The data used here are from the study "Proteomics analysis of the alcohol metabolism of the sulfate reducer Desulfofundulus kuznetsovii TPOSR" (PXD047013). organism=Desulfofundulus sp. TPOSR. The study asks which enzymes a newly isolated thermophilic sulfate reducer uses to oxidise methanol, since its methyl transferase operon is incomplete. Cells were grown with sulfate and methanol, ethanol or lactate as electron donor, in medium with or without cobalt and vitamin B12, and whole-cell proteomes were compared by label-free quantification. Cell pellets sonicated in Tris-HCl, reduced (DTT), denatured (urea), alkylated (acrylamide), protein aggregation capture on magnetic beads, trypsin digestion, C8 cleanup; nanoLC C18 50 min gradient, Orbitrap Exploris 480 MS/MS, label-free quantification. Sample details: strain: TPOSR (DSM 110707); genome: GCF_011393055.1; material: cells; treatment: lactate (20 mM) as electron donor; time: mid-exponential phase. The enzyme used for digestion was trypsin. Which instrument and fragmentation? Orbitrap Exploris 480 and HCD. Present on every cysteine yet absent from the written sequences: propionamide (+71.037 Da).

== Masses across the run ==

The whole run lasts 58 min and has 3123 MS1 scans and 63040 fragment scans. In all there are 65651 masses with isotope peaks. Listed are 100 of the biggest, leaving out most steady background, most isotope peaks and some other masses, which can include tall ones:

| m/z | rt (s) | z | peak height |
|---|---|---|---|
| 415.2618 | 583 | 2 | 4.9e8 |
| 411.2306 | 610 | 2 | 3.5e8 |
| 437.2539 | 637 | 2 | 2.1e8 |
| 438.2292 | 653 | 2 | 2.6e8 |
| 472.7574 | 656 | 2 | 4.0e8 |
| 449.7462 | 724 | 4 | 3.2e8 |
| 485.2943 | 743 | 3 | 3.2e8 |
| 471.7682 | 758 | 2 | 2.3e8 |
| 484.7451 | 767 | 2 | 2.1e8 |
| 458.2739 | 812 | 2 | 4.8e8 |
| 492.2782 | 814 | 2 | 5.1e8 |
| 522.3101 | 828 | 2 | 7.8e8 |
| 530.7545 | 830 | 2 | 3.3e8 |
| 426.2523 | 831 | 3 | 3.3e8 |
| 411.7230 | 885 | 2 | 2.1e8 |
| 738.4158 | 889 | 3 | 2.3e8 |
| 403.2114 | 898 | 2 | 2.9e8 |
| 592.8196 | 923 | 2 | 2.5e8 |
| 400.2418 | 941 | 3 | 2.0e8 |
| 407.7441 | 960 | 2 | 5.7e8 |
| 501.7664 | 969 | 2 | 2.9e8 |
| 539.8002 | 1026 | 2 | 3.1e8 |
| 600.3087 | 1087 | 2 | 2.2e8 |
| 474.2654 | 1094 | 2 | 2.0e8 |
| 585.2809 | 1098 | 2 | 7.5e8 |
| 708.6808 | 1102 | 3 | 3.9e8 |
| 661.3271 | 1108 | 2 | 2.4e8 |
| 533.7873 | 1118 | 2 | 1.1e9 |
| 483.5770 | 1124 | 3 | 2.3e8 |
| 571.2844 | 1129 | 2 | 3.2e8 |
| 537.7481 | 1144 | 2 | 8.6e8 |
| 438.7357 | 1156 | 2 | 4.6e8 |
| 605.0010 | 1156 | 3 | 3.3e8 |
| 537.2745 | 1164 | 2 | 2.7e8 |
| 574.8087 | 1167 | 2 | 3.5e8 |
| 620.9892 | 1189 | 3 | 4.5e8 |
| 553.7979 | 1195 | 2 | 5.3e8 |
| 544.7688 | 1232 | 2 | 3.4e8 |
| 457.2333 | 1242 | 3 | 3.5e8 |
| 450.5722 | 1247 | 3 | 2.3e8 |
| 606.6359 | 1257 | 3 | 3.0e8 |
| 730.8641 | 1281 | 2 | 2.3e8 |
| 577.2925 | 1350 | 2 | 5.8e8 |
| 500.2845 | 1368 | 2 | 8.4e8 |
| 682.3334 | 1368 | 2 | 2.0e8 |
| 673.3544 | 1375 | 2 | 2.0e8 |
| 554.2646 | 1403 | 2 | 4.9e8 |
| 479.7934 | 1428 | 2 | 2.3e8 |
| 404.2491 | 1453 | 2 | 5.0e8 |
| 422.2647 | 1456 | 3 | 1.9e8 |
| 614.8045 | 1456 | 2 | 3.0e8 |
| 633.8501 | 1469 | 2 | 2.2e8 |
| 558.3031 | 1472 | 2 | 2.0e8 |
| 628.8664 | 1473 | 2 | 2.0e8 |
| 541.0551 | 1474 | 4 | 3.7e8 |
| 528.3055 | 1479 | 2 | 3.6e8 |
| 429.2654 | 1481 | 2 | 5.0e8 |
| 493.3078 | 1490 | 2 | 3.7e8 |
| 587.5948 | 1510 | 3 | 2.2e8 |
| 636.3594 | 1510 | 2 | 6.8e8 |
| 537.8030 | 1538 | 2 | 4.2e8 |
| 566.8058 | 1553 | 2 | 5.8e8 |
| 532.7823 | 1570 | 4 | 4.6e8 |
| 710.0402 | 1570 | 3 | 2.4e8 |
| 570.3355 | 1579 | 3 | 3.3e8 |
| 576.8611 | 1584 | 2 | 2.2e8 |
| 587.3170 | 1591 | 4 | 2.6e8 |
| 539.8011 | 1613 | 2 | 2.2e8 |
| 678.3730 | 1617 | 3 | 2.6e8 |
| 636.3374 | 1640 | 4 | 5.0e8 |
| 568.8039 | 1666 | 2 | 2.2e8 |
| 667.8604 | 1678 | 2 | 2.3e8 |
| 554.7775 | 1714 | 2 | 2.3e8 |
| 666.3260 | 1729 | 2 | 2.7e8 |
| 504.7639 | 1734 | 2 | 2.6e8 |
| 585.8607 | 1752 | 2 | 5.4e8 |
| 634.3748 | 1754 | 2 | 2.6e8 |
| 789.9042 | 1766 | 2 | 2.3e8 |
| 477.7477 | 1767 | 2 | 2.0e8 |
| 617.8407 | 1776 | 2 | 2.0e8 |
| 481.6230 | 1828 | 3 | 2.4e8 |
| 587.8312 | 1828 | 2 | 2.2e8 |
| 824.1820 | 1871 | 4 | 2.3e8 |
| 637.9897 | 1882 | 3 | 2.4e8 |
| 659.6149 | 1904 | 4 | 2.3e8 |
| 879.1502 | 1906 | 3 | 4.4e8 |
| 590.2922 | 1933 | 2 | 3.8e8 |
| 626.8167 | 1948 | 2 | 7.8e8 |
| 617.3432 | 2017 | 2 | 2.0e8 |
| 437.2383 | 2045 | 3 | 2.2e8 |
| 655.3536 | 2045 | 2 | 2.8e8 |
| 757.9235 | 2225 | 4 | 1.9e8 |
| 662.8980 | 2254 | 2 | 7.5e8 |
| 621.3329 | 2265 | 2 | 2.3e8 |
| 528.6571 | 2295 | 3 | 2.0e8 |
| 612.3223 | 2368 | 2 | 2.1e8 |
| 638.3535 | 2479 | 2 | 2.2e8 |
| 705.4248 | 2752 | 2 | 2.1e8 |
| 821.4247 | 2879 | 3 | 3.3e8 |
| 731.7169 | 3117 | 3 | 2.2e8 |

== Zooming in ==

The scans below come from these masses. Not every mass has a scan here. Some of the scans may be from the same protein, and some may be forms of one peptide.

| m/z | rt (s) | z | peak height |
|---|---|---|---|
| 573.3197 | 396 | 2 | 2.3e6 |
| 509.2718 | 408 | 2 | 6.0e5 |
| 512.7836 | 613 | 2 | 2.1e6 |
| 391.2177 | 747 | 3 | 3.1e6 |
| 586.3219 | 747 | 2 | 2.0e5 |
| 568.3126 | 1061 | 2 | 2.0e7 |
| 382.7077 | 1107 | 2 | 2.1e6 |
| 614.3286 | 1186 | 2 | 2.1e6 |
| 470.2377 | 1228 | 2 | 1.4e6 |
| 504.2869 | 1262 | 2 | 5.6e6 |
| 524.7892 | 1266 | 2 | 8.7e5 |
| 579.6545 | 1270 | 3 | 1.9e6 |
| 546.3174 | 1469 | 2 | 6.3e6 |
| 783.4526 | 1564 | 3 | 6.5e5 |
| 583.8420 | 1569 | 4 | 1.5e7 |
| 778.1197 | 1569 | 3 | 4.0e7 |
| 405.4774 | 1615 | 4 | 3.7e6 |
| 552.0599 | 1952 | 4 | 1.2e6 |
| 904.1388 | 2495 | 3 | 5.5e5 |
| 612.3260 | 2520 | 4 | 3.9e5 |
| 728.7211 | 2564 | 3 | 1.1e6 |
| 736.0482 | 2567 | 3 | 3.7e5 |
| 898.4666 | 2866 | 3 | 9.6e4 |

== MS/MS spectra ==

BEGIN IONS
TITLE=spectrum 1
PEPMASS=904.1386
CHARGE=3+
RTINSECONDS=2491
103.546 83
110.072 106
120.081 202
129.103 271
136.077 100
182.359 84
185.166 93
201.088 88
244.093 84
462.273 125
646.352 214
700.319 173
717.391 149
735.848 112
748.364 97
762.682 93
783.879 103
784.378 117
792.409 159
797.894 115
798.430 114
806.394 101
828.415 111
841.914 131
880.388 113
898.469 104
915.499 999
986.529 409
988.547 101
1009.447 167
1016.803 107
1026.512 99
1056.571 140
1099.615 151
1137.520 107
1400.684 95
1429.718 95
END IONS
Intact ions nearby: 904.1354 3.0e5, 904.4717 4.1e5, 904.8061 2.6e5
Identified fragments:
- 462.273: y4
- 646.352: y6 +PS
- 717.391: y7 +A
- 915.499: y9 +PT
- 986.529: y10 +A
- 1099.615: y11 +L
- 244.093: b2 +QD
- 880.388: b7
- 1009.447: b8 +E
- 1137.520: b9 +K
- 700.319: b11++ +FD
- 806.394: b13++ +VL
- 898.469: b15++ +LA
- 129.103: y1-H2O
- 797.894: b13-NH3++
- 120.081: Imm-F
Assignment: QDFDRAFEKFDVLLAPTAPSPAFK - fairly high

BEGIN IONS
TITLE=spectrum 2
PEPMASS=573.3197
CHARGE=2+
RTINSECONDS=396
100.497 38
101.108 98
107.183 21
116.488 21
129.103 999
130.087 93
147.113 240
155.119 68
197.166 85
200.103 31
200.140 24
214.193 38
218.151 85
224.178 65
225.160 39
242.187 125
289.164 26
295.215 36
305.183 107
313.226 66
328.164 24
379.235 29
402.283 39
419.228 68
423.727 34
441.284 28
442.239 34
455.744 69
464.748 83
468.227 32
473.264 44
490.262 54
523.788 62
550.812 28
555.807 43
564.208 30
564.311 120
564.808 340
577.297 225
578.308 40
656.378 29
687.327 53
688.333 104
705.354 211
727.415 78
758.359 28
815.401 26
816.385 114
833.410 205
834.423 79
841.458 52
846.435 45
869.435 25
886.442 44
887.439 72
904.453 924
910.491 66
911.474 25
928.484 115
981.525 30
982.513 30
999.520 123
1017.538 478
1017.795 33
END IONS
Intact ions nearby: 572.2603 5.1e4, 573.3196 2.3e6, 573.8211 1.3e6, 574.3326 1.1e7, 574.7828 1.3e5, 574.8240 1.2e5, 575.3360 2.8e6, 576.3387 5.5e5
Identified fragments:
- 147.113: y1 +K
- 218.151: y2 +A
- 305.183: y3 +S
- 419.228: y4 +N
- 490.262: y5 +A
- 577.297: y6 +S
- 705.354: y7 +Q
- 833.410: y8 +Q
- 904.453: y9 +A
- 1017.538: y10 +L
- 242.187: b2 +KL
- 313.226: b3 +A
- 441.284: b4 +Q
- 656.378: b6 +QS
- 727.415: b7 +A
- 841.458: b8 +N
- 928.484: b9 +S
- 464.748: b9++
- 999.520: b10 +A
- 129.103: y1-H2O
- 130.087: y1-NH3
- 200.140: y2-H2O
- 688.333: y7-NH3
- 815.401: y8-H2O
- 816.385: y8-NH3
- 886.442: y9-H2O
- 224.178: b2-H2O
- 225.160: b2-NH3
- 295.215: b3-H2O
- 455.744: b9-H2O++
- 981.525: b10-H2O
- 101.108: a1
- 214.193: a2
- 564.311: prec-H2O++
- 564.808: prec-NH3++
- 200.103: internal-AQ
- 328.164: internal-AQQ
Assignment: KLAQQSANSAK - high

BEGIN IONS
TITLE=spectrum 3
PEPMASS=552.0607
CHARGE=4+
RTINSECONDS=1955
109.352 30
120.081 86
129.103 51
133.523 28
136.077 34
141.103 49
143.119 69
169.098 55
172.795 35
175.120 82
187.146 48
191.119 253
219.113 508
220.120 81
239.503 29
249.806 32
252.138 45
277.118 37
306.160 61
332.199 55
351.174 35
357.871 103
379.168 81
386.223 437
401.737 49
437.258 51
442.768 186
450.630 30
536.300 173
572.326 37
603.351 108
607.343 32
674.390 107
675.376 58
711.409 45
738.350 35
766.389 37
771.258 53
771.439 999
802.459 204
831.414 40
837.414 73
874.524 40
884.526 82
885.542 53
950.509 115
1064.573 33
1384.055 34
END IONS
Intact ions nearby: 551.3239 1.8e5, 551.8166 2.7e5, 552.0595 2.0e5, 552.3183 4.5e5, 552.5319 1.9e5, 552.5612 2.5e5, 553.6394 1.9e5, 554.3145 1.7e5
Identified fragments:
- 175.120: y1 +R
- 802.459: y7
- 401.737: y7++
- 437.258: y8++ +A
- 536.300: y10++ +PT
- 357.871: y10+++
- 219.113: b2 +AF
- 738.350: b6
- 837.414: b7 +V
- 950.509: b8 +L
- 607.343: b11-H2O++
- 191.119: a2
- 120.081: Imm-F
Assignment: AFEKFDVLLAPTAPSPAFKR - fairly high
Probable second peptide in the scan: AFLPASLVER (2+), giving b3 332.199, y5 603.351, y6 674.390, y7 771.439, y8 884.526

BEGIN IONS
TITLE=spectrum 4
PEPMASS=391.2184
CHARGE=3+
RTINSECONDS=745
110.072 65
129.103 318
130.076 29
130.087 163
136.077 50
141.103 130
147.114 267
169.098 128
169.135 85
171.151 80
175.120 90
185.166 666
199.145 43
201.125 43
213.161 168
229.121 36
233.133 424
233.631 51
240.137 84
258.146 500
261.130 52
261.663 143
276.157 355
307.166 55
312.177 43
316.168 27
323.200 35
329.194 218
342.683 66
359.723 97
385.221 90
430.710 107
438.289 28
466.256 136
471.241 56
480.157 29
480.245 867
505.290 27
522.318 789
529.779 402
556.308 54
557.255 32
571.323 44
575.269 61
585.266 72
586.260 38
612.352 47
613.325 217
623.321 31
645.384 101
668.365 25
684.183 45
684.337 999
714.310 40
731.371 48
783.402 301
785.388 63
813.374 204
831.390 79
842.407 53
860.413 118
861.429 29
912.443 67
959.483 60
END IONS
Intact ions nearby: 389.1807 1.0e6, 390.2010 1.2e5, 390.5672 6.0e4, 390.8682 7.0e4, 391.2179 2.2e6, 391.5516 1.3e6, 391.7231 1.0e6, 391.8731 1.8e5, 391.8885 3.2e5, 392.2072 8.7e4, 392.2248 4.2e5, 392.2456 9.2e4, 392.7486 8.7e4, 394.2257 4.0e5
Identified fragments:
- 147.114: y1 +K
- 276.157: y2 +E
- 575.269: y5 +PSD
- 731.371: y6 +R
- 860.413: y7 +E
- 430.710: y7++
- 959.483: y8 +V
- 480.245: y8++
- 529.779: y9++ +V
- 213.161: b2 +LV
- 129.103: y1-H2O
- 130.087: y1-NH3
- 258.146: y2-H2O
- 557.255: y5-H2O
- 842.407: y7-H2O
- 471.241: y8-H2O++
- 185.166: a2
- 385.221: internal-VER
Assignment: LVVERPSDEK - high

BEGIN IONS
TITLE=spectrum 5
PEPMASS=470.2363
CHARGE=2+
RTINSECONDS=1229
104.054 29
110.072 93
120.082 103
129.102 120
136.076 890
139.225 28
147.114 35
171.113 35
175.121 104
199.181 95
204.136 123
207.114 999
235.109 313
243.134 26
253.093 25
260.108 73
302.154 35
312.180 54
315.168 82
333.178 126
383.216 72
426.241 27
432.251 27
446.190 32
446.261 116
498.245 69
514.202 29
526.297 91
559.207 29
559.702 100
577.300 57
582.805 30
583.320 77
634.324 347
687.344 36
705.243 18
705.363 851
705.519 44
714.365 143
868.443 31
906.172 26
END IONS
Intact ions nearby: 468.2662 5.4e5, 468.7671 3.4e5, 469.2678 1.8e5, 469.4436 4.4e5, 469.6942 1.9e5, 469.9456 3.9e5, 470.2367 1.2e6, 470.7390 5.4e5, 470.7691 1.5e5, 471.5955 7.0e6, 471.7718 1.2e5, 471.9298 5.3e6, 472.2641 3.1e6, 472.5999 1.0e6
Identified fragments:
- 147.114: y1 +K
- 204.136: y2 +G
- 333.178: y3 +E
- 446.261: y4 +L
- 577.300: y5 +M
- 634.324: y6 +G
- 705.363: y7 +A
- 235.109: b2 +AY
- 129.102: y1-H2O
- 315.168: y3-H2O
- 687.344: y7-H2O
- 207.114: a2
- 243.134: internal-LE
- 260.108: internal-AGM
- 302.154: internal-GML
- 104.054: Imm-M
- 136.076: Imm-Y
Assignment: AYAGMLEGK - high

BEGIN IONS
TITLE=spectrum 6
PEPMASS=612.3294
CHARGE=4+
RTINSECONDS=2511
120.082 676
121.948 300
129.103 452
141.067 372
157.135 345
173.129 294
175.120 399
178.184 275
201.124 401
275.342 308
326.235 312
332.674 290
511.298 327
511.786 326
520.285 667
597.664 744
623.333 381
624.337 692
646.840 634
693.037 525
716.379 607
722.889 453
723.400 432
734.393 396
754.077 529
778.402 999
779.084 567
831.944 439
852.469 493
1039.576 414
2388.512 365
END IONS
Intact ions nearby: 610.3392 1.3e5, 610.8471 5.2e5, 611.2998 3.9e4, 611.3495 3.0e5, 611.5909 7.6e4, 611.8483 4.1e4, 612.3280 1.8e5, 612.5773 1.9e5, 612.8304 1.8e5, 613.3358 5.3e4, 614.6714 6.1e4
Identified fragments: -
Assignment: no confident match

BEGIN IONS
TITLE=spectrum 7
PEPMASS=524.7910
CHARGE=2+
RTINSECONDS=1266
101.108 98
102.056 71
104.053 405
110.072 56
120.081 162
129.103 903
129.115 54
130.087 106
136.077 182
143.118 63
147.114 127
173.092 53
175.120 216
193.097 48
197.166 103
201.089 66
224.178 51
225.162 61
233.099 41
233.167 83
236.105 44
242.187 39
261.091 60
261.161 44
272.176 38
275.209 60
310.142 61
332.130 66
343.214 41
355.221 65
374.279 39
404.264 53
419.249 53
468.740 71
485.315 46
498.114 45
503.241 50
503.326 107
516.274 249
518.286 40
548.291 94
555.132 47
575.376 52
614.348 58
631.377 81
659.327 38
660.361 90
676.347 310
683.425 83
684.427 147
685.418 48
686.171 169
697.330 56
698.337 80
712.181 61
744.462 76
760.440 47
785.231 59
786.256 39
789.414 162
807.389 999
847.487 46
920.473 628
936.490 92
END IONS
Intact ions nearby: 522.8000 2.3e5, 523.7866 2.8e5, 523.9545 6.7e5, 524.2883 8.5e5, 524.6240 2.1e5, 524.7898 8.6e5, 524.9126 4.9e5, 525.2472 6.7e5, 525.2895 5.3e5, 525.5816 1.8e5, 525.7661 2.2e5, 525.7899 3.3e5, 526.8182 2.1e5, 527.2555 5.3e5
Identified fragments:
- 175.120: y1 +R
- 419.249: y3 +LM
- 548.291: y4 +E
- 676.347: y5 +Q
- 807.389: y6 +M
- 920.473: y7 +L
- 242.187: b2 +KL
- 659.327: y5-NH3
- 224.178: b2-H2O
- 225.162: b2-NH3
- 355.221: b3-H2O
- 101.108: a1
- 516.274: prec-NH3++
- 102.056: Imm-E
- 104.053: Imm-M
- 129.115: Imm-R
Assignment: KLMQELMR - high

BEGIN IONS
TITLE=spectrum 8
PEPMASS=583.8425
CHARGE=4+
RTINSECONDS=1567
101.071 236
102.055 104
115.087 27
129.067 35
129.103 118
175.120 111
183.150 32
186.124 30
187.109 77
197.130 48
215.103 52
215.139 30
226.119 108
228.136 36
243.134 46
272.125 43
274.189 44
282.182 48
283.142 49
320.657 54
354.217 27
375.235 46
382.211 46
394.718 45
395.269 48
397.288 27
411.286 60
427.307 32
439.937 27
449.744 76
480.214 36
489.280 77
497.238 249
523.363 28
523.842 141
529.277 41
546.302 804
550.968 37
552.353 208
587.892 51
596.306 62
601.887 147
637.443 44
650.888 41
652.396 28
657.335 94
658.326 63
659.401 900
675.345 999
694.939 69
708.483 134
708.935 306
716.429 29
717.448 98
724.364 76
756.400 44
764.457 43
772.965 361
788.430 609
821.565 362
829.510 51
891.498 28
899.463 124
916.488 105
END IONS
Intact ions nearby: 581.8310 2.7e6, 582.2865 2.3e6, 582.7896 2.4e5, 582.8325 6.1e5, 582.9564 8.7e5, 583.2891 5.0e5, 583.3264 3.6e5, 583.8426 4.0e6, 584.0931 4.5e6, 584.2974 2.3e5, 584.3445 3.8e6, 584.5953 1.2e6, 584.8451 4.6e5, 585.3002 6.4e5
Identified fragments:
- 175.120: y1 +R
- 274.189: y2 +V
- 375.235: y3 +T
- 489.280: y4 +N
- 546.302: y5 +G
- 675.345: y6 +E
- 788.430: y7 +I
- 394.718: y7++
- 916.488: y8 +Q
- 756.400: y14++
- 427.307: b4
- 637.443: b6 +PI
- 708.483: b7 +A
- 821.565: b8 +L
- 411.286: b8++
- 523.842: b10++ +PQ
- 552.353: b11++ +G
- 601.887: b12++ +V
- 659.401: b13++ +D
- 439.937: b13+++
- 708.935: b14++ +V
- 772.965: b15++ +Q
- 829.510: b16++ +I
- 529.277: y5-NH3
- 657.335: y6-H2O
- 899.463: y8-NH3
- 449.744: y8-H2O++
- 282.182: b3-NH3
- 650.888: b13-NH3++
- 764.457: b15-NH3++
- 186.124: internal-GK
- 187.109: internal-VD-CO
- 215.103: internal-VD
- 215.139: internal-IE-CO
- 226.119: internal-PQ
- 228.136: internal-VQ
- 243.134: internal-IE
- 272.125: internal-GVD
- 283.142: internal-PQG
- 382.211: internal-PQGV
- 395.269: internal-PIAL
- 497.238: internal-PQGVD
- 596.306: internal-PQGVDV
- 101.071: Imm-Q
- 102.055: Imm-E
Assignment: IGKKPIALPQGVDVQIEGNTVR - high

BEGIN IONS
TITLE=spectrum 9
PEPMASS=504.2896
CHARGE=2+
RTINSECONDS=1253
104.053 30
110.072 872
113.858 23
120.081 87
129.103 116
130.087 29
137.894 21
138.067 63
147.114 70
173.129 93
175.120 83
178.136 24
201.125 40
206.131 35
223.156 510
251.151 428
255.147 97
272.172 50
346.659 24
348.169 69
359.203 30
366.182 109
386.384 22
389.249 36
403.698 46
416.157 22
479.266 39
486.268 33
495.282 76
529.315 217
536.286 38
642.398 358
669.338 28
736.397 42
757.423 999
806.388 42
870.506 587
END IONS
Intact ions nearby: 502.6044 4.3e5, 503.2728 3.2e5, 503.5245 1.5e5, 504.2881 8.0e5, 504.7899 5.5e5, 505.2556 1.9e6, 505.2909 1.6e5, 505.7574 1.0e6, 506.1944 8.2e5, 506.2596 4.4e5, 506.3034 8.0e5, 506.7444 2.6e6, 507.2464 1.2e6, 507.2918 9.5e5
Identified fragments:
- 175.120: y1 +R
- 272.172: y2 +P
- 359.203: y3 +S
- 529.315: y5 +GL
- 642.398: y6 +I
- 757.423: y7 +D
- 870.506: y8 +L
- 251.151: b2 +HL
- 366.182: b3 +D
- 479.266: b4 +I
- 536.286: b5 +G
- 736.397: b7 +LS
- 255.147: y2-NH3
- 348.169: b3-H2O
- 223.156: a2
- 495.282: prec-H2O++
- 173.129: internal-LS-CO
- 201.125: internal-LS
- 110.072: Imm-H
Assignment: HLDIGLSPR - high

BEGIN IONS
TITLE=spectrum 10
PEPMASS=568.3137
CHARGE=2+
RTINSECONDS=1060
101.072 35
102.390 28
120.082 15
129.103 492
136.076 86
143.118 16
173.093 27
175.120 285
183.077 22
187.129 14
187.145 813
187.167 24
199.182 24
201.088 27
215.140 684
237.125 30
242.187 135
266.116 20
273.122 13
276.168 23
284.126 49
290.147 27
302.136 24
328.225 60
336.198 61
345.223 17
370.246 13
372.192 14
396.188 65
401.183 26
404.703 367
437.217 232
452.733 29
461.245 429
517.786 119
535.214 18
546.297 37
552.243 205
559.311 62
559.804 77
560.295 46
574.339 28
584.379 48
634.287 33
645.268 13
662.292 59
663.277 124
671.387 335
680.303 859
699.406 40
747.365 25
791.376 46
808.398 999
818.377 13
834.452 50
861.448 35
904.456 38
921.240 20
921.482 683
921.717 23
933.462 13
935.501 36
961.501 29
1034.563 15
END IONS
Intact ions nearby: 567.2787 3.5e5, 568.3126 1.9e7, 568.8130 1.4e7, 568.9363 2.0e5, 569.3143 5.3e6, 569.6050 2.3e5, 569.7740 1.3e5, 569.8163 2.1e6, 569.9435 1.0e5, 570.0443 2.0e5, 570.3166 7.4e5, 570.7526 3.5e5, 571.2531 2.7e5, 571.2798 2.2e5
Identified fragments:
- 175.120: y1 +R
- 290.147: y2 +D
- 437.217: y3 +F
- 552.243: y4 +D
- 680.303: y5 +Q
- 808.398: y6 +K
- 404.703: y6++
- 921.482: y7 +I
- 461.245: y7++
- 1034.563: y8 +L
- 517.786: y8++
- 215.140: b2 +TL
- 328.225: b3 +I
- 584.379: b5 +KQ
- 699.406: b6 +D
- 961.501: b8 +FD
- 273.122: y2-NH3
- 535.214: y4-NH3
- 662.292: y5-H2O
- 663.277: y5-NH3
- 791.376: y6-NH3
- 396.188: y6-NH3++
- 904.456: y7-NH3
- 452.733: y7-NH3++
- 187.145: a2
- 559.311: prec-H2O++
- 242.187: internal-IK
- 370.246: internal-IKQ
- 372.192: internal-KQD
- 101.072: Imm-Q
- 120.082: Imm-F
Assignment: TLIKQDFDR - high

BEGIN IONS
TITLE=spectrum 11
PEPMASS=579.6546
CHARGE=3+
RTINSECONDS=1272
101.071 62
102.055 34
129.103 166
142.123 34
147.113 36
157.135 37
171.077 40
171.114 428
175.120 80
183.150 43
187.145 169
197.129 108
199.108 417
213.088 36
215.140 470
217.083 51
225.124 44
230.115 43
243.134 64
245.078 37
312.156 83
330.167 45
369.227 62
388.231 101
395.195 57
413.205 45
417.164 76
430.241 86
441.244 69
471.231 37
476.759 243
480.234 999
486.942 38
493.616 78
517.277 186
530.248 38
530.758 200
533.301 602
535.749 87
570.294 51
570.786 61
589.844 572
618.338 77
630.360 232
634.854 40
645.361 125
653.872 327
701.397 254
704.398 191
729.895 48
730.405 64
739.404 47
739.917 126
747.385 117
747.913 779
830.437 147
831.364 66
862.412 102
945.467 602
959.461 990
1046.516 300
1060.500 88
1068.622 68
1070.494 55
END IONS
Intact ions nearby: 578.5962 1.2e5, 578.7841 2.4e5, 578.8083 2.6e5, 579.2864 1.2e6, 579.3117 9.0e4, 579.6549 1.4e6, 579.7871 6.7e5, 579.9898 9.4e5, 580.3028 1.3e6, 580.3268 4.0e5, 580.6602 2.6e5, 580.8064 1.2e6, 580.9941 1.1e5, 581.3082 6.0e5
Identified fragments:
- 175.120: y1 +R
- 369.227: y3 +PP
- 441.244: y8++
- 476.759: y9++ +A
- 533.301: y10++ +L
- 589.844: y11++ +I
- 653.872: y12++ +Q
- 704.398: y13++ +T
- 747.913: y14++ +S
- 243.134: b2 +EI
- 330.167: b3 +S
- 645.361: y12-NH3++
- 739.404: y14-NH3++
- 225.124: b2-H2O
- 312.156: b3-H2O
- 413.205: b4-H2O
- 102.055: a1
- 215.140: a2
- 101.071: Imm-Q
Assignment: EISTQILAQNGGRPPR - high
Probable second peptide in the scan: ITDEALEAAAR (2+), giving y4 388.231, y5 517.277, b5 530.248, y6 630.360, y7 701.397, y8 830.437, y9 945.467, y10 1046.516

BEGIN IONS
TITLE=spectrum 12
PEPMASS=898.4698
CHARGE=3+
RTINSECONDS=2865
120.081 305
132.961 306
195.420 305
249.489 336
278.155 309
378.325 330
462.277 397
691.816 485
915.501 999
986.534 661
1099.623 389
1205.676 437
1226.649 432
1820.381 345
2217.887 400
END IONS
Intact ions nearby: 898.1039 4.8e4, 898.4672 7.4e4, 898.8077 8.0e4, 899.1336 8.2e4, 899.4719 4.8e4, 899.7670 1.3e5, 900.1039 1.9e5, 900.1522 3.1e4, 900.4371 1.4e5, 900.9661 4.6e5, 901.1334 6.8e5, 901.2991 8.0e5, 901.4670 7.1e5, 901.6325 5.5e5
Against scan 1, this peptide measures about 17.01 Da lighter. The peaks in common include that scan's y4, y9, y10 and y11. Shifted by that mass, divided by the ion's charge: that scan's b11++ to 691.816.
Identified fragments:
- 462.277: y4
- 915.501: y9
- 986.534: y10 +A
- 1099.623: y11 +L
- 691.816: b11++
- 120.081: Imm-F
Assignment: (pyro)-QDFDRAFEKFDVLLAPTAPSPAFK - low

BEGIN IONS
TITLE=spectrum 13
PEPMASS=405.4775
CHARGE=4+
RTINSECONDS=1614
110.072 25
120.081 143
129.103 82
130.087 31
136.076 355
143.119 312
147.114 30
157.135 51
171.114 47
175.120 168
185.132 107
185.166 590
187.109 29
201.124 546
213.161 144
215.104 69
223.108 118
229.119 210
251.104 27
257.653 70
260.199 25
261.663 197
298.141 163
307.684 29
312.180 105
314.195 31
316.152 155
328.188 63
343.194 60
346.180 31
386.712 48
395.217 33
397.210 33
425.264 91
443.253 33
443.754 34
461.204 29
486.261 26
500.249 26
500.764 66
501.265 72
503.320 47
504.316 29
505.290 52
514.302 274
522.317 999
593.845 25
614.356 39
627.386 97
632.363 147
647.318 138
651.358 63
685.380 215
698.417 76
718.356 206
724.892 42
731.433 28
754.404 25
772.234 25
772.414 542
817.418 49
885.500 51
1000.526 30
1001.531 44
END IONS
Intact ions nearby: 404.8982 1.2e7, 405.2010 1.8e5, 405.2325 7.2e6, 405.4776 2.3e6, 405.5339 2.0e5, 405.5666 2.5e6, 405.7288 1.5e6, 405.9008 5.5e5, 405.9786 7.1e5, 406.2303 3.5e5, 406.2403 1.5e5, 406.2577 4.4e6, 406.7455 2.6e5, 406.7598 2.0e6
Identified fragments:
- 147.114: y1 +K
- 260.199: y2 +I
- 503.320: y4 +DK
- 632.363: y5 +E
- 731.433: y6 +V
- 593.845: y10++
- 651.358: y11++ +D
- 724.892: y12++ +F
- 171.114: b2 +AV
- 817.418: b7
- 129.103: y1-H2O
- 130.087: y1-NH3
- 614.356: y5-H2O
- 307.684: y5-H2O++
- 143.119: a2
- 120.081: Imm-F
Assignment: AVFDRIDAVEDKIK - high
Probable second peptide in the scan: LVDLSYPLHR (3+), giving y1 175.120, b2 213.161, y2 312.180, b3 328.188, y3 425.264, y4 522.317, y5 685.380, y6 772.414, y7 885.500, y8 1000.526

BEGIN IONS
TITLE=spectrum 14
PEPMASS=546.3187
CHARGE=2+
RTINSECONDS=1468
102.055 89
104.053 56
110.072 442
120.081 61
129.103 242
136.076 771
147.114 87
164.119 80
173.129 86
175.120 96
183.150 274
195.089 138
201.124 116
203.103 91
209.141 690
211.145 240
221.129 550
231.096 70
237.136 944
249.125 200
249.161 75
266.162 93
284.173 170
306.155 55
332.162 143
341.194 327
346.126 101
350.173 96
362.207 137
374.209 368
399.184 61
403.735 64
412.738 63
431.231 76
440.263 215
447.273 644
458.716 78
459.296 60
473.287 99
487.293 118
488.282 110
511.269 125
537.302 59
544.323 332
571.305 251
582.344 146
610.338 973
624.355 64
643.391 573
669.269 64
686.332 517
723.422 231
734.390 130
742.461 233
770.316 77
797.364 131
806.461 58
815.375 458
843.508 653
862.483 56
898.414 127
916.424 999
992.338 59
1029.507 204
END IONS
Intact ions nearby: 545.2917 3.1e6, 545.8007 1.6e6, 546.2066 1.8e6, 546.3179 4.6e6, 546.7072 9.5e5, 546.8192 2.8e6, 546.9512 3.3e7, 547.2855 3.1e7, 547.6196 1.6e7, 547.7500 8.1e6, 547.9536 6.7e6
Identified fragments:
- 175.120: y1 +R
- 473.287: y4 +QAV
- 544.323: y5 +A
- 643.391: y6 +V
- 742.461: y7 +V
- 843.508: y8 +T
- 249.125: b2 +TF
- 350.173: b3 +T
- 332.162: b3-H2O
- 431.231: b4-H2O
- 221.129: a2
- 120.081: Imm-F
Assignment: TFTVVAQAVR - high
Probable second peptide in the scan: HVPIYITEDMVGHK (3+), giving y1 147.114, b2 237.136, y2 284.173, y3 341.194, y4 440.263, b4 447.273, y5 571.305, b5 610.338, y6 686.332, b6 723.422, y7 815.375, y8 916.424, y9 1029.507

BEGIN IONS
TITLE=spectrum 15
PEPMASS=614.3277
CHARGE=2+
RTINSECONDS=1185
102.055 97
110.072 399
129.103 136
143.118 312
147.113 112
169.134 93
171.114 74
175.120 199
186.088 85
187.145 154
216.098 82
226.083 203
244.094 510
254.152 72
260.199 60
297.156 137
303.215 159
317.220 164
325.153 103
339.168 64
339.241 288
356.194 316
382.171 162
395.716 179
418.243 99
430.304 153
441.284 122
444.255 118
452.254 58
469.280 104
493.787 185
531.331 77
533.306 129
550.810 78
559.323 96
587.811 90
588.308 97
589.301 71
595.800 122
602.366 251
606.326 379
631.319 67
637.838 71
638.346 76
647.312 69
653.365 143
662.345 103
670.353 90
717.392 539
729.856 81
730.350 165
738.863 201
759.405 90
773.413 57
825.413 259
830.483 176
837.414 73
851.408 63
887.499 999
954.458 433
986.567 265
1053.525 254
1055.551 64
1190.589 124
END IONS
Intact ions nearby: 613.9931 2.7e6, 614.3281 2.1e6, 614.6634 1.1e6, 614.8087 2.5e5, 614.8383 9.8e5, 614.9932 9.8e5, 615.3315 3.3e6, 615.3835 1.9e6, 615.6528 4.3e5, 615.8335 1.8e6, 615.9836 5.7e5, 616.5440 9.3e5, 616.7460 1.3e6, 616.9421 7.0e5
Identified fragments: -
Assignment: no reliable match

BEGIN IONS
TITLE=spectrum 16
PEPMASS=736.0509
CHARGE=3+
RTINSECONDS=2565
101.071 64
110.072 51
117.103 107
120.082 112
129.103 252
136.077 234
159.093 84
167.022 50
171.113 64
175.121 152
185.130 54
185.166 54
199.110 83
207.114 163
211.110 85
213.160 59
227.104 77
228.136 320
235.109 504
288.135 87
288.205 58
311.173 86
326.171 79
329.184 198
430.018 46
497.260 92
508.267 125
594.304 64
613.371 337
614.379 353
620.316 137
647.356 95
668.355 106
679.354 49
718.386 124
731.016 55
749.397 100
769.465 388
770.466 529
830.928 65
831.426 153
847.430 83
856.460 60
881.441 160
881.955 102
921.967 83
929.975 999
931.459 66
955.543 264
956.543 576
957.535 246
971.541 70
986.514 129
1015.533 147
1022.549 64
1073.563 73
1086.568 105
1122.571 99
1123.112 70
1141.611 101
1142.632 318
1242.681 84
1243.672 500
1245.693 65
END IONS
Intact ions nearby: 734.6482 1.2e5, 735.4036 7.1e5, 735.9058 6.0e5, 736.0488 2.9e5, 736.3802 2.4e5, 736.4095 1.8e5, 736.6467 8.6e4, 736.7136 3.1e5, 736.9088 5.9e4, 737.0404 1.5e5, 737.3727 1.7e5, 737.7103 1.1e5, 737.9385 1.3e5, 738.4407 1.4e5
Identified fragments: -
Assignment: no reliable match

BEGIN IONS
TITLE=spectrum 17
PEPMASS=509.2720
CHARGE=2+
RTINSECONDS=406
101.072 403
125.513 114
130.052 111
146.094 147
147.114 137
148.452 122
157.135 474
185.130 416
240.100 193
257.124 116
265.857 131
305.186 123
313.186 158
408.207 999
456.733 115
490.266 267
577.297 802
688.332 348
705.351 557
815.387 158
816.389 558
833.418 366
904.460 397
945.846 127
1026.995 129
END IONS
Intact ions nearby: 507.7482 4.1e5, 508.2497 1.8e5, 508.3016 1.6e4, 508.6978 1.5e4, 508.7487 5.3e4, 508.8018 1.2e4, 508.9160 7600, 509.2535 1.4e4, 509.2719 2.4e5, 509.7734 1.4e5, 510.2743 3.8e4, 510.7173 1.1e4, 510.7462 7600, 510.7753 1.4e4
Compared with scan 2, this peptide measures about 128.10 Da lighter. Recurring here: that scan's y1, y3, y5, y6, y7, y8 and y9. Shifted by that mass: that scan's b3 to 185.130 (b2 here), b4 to 313.186 (b3 here).
Identified fragments:
- 147.114: y1 +K
- 305.186: y3 +SA
- 490.266: y5 +AN
- 577.297: y6 +S
- 705.351: y7 +Q
- 833.418: y8 +Q
- 904.460: y9 +A
- 185.130: b2 +LA
- 313.186: b3 +Q
- 688.332: y7-NH3
- 816.389: y8-NH3
- 408.207: y8-H2O++
- 157.135: a2
- 257.124: internal-QQ
- 101.072: Imm-Q
Assignment: LAQQSANSAK - high

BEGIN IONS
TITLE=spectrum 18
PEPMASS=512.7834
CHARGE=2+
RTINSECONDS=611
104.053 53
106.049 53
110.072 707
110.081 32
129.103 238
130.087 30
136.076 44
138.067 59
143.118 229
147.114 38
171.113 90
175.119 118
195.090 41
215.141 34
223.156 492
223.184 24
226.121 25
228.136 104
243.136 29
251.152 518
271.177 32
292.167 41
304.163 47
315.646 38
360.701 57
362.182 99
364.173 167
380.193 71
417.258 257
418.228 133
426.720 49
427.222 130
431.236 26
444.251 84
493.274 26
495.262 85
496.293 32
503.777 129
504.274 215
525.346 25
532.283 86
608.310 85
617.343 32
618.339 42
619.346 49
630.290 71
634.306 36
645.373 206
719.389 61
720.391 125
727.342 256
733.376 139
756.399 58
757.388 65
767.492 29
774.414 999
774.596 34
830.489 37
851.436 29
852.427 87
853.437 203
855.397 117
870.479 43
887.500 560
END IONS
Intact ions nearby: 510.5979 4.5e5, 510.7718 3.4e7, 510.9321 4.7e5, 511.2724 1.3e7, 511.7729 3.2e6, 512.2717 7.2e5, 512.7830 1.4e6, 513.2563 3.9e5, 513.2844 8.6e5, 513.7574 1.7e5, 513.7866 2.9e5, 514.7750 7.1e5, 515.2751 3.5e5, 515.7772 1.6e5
Identified fragments:
- 175.119: y1 +R
- 417.258: y3 +KN
- 532.283: y4 +D
- 645.373: y5 +L
- 774.414: y6 +E
- 887.500: y7 +L
- 444.251: y7++
- 251.152: b2 +HL
- 380.193: b3 +E
- 493.274: b4 +L
- 608.310: b5 +D
- 756.399: y6-H2O
- 757.388: y6-NH3
- 870.479: y7-NH3
- 362.182: b3-H2O
- 223.156: a2
- 503.777: prec-H2O++
- 504.274: prec-NH3++
- 215.141: internal-LE-CO
- 243.136: internal-LE
- 110.072: Imm-H
Assignment: HLELDKNR - high

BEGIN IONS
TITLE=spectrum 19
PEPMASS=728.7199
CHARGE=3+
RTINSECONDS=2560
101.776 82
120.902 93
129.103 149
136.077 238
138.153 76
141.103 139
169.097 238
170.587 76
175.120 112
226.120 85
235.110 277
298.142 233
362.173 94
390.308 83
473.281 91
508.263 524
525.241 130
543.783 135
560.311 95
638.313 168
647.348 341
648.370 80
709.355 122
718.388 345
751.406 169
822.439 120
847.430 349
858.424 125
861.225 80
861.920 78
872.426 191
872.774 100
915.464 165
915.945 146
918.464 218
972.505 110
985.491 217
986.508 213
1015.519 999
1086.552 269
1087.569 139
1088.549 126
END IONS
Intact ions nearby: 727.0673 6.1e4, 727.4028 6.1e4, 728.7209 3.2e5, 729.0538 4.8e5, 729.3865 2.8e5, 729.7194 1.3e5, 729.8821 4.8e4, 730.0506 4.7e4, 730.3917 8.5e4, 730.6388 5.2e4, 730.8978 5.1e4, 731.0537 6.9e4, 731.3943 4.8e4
Identified fragments:
- 175.120: y1 +R
- 473.281: y4 +NLA
- 560.311: y5 +S
- 647.348: y6 +S
- 718.388: y7 +A
- 847.430: y8 +E
- 918.464: y9 +A
- 1015.519: y10 +P
- 508.263: y10++
- 1086.552: y11 +A
- 543.783: y11++
- 235.110: b2 +YA
- 709.355: b6
- 872.426: b7 +Y
- 985.491: b8 +L
- 141.103: internal-AP-CO
- 169.097: internal-AP
- 298.142: internal-PAE
- 362.173: internal-PTY
- 751.406: internal-PTYYLI
- 136.077: Imm-Y
Assignment: YALPTYYLIAPAEASSNLAR - high

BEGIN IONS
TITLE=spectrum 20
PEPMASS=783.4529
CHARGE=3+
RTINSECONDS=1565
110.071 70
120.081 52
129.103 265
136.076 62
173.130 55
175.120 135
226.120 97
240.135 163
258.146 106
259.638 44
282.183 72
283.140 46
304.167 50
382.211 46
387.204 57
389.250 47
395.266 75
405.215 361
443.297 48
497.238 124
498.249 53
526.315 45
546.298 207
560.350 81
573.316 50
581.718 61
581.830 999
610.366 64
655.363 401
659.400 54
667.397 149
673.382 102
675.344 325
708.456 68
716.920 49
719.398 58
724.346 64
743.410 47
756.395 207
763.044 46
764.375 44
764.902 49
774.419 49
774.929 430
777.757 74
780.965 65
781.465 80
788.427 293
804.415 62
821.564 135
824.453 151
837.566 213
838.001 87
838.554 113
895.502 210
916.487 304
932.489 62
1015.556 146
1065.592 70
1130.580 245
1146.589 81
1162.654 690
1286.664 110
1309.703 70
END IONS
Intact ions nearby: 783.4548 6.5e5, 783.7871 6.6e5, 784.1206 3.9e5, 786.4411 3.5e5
Identified fragments:
- 175.120: y1 +R
- 546.298: y5
- 675.344: y6 +E
- 788.427: y7 +I
- 916.487: y8 +Q
- 1015.556: y9 +V
- 1130.580: y10 +D
- 1286.664: y12 +GV
- 756.395: y14++ +PQ
- 837.566: b8
- 560.350: b11++ +PQG
- 667.397: b13++ +VD
- 780.965: b15++ +VQ
- 804.415: y15-NH3++
- 282.183: b3-NH3
- 283.140: internal-PQG
- 382.211: internal-PQGV
- 395.266: internal-IALP
- 497.238: internal-PQGVD
- 781.465: b15++ isotope
Assignment: IGKKP(ox)IALPQGVDVQIEGNTVR - very low

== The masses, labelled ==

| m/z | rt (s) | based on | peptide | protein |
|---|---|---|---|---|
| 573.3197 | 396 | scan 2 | KLAQQSANSAK | Methyl-accepting chemotaxis protein (MCP) signalling domain-containing protein (A0A1M6AJB6) |
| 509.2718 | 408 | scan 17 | LAQQSANSAK | Methyl-accepting chemotaxis protein (MCP) signalling domain-containing protein (A0A1M6AJB6) |
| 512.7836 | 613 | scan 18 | HLELDKNR | Cell division protein FtsA (A0A1M6AJ47) |
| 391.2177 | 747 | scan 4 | LVVERPSDEK | rplF |
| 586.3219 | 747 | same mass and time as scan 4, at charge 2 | LVVERPSDEK | rplF |
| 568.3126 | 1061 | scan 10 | TLIKQDFDR | gatA |
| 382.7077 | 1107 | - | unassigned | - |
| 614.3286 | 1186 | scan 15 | unassigned | - |
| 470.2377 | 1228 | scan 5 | AYAGMLEGK | 2-oxoglutarate ferredoxin oxidoreductase subunit gamma (A0A1M6I7J1) |
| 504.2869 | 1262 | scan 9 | HLDIGLSPR | Methyl-accepting chemotaxis protein (MCP) signalling domain-containing protein (A0A1M6AJB6) |
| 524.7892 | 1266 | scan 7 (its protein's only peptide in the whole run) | KLMQELMR | Ribosomal-protein-alanine N-acetyltransferase (A0A1M6JM98) (rests on one peptide) |
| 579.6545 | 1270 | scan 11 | EISTQILAQNGGRPPR | Cell division protein FtsA (A0A1M6AJ47) |
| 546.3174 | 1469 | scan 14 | TFTVVAQAVR | Methyl-accepting chemotaxis protein (MCP) signalling domain-containing protein (A0A1M6AJB6) |
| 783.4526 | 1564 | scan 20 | IGKKP(ox)IALPQGVDVQIEGNTVR (only a guess) | rplF, if the peptide is right |
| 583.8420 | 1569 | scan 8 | IGKKPIALPQGVDVQIEGNTVR | rplF |
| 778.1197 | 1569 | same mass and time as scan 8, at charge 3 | IGKKPIALPQGVDVQIEGNTVR | rplF |
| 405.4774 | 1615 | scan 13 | AVFDRIDAVEDKIK | gatA |
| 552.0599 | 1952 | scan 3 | AFEKFDVLLAPTAPSPAFKR | gatA |
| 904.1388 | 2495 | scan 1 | QDFDRAFEKFDVLLAPTAPSPAFK | gatA |
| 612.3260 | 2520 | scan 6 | unassigned | - |
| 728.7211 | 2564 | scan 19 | YALPTYYLIAPAEASSNLAR | gatA |
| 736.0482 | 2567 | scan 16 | unassigned | - |
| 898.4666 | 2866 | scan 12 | (pyro)-QDFDRAFEKFDVLLAPTAPSPAFK (uncertain) | gatA, if the peptide is right |

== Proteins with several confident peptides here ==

- Scans 1, 3, 10, 13 and 19: 5 peptides of Glutamyl-tRNA(Gln) amidotransferase subunit A (gatA, A0A1M6ITT8, Desulfofundulus thermosubterraneus). These scans cover residues 29-42, 305-324 and 384-412 of its 486 residues. Scan 12 may belong here too.
- Scans 2, 9, 14 and 17: 4 peptides of Methyl-accepting chemotaxis protein (MCP) signalling domain-containing protein (SAMN02745219_00169, A0A1M6AJB6, Desulfofundulus thermosubterraneus). These scans cover residues 100-108 and 207-227 of its 251 residues.
- Scans 4 and 8: 2 peptides of Large ribosomal subunit protein uL6 (rplF, A0A1M6G997, Desulfofundulus thermosubterraneus). These scans cover residues 4-25 and 51-60 of its 183 residues. Scan 20 may belong here too.
- Scans 11 and 18: 2 peptides of Cell division protein FtsA (SAMN02745219_00166, A0A1M6AJ47, Desulfofundulus thermosubterraneus). These scans cover residues 309-324 and 345-352 of its 691 residues.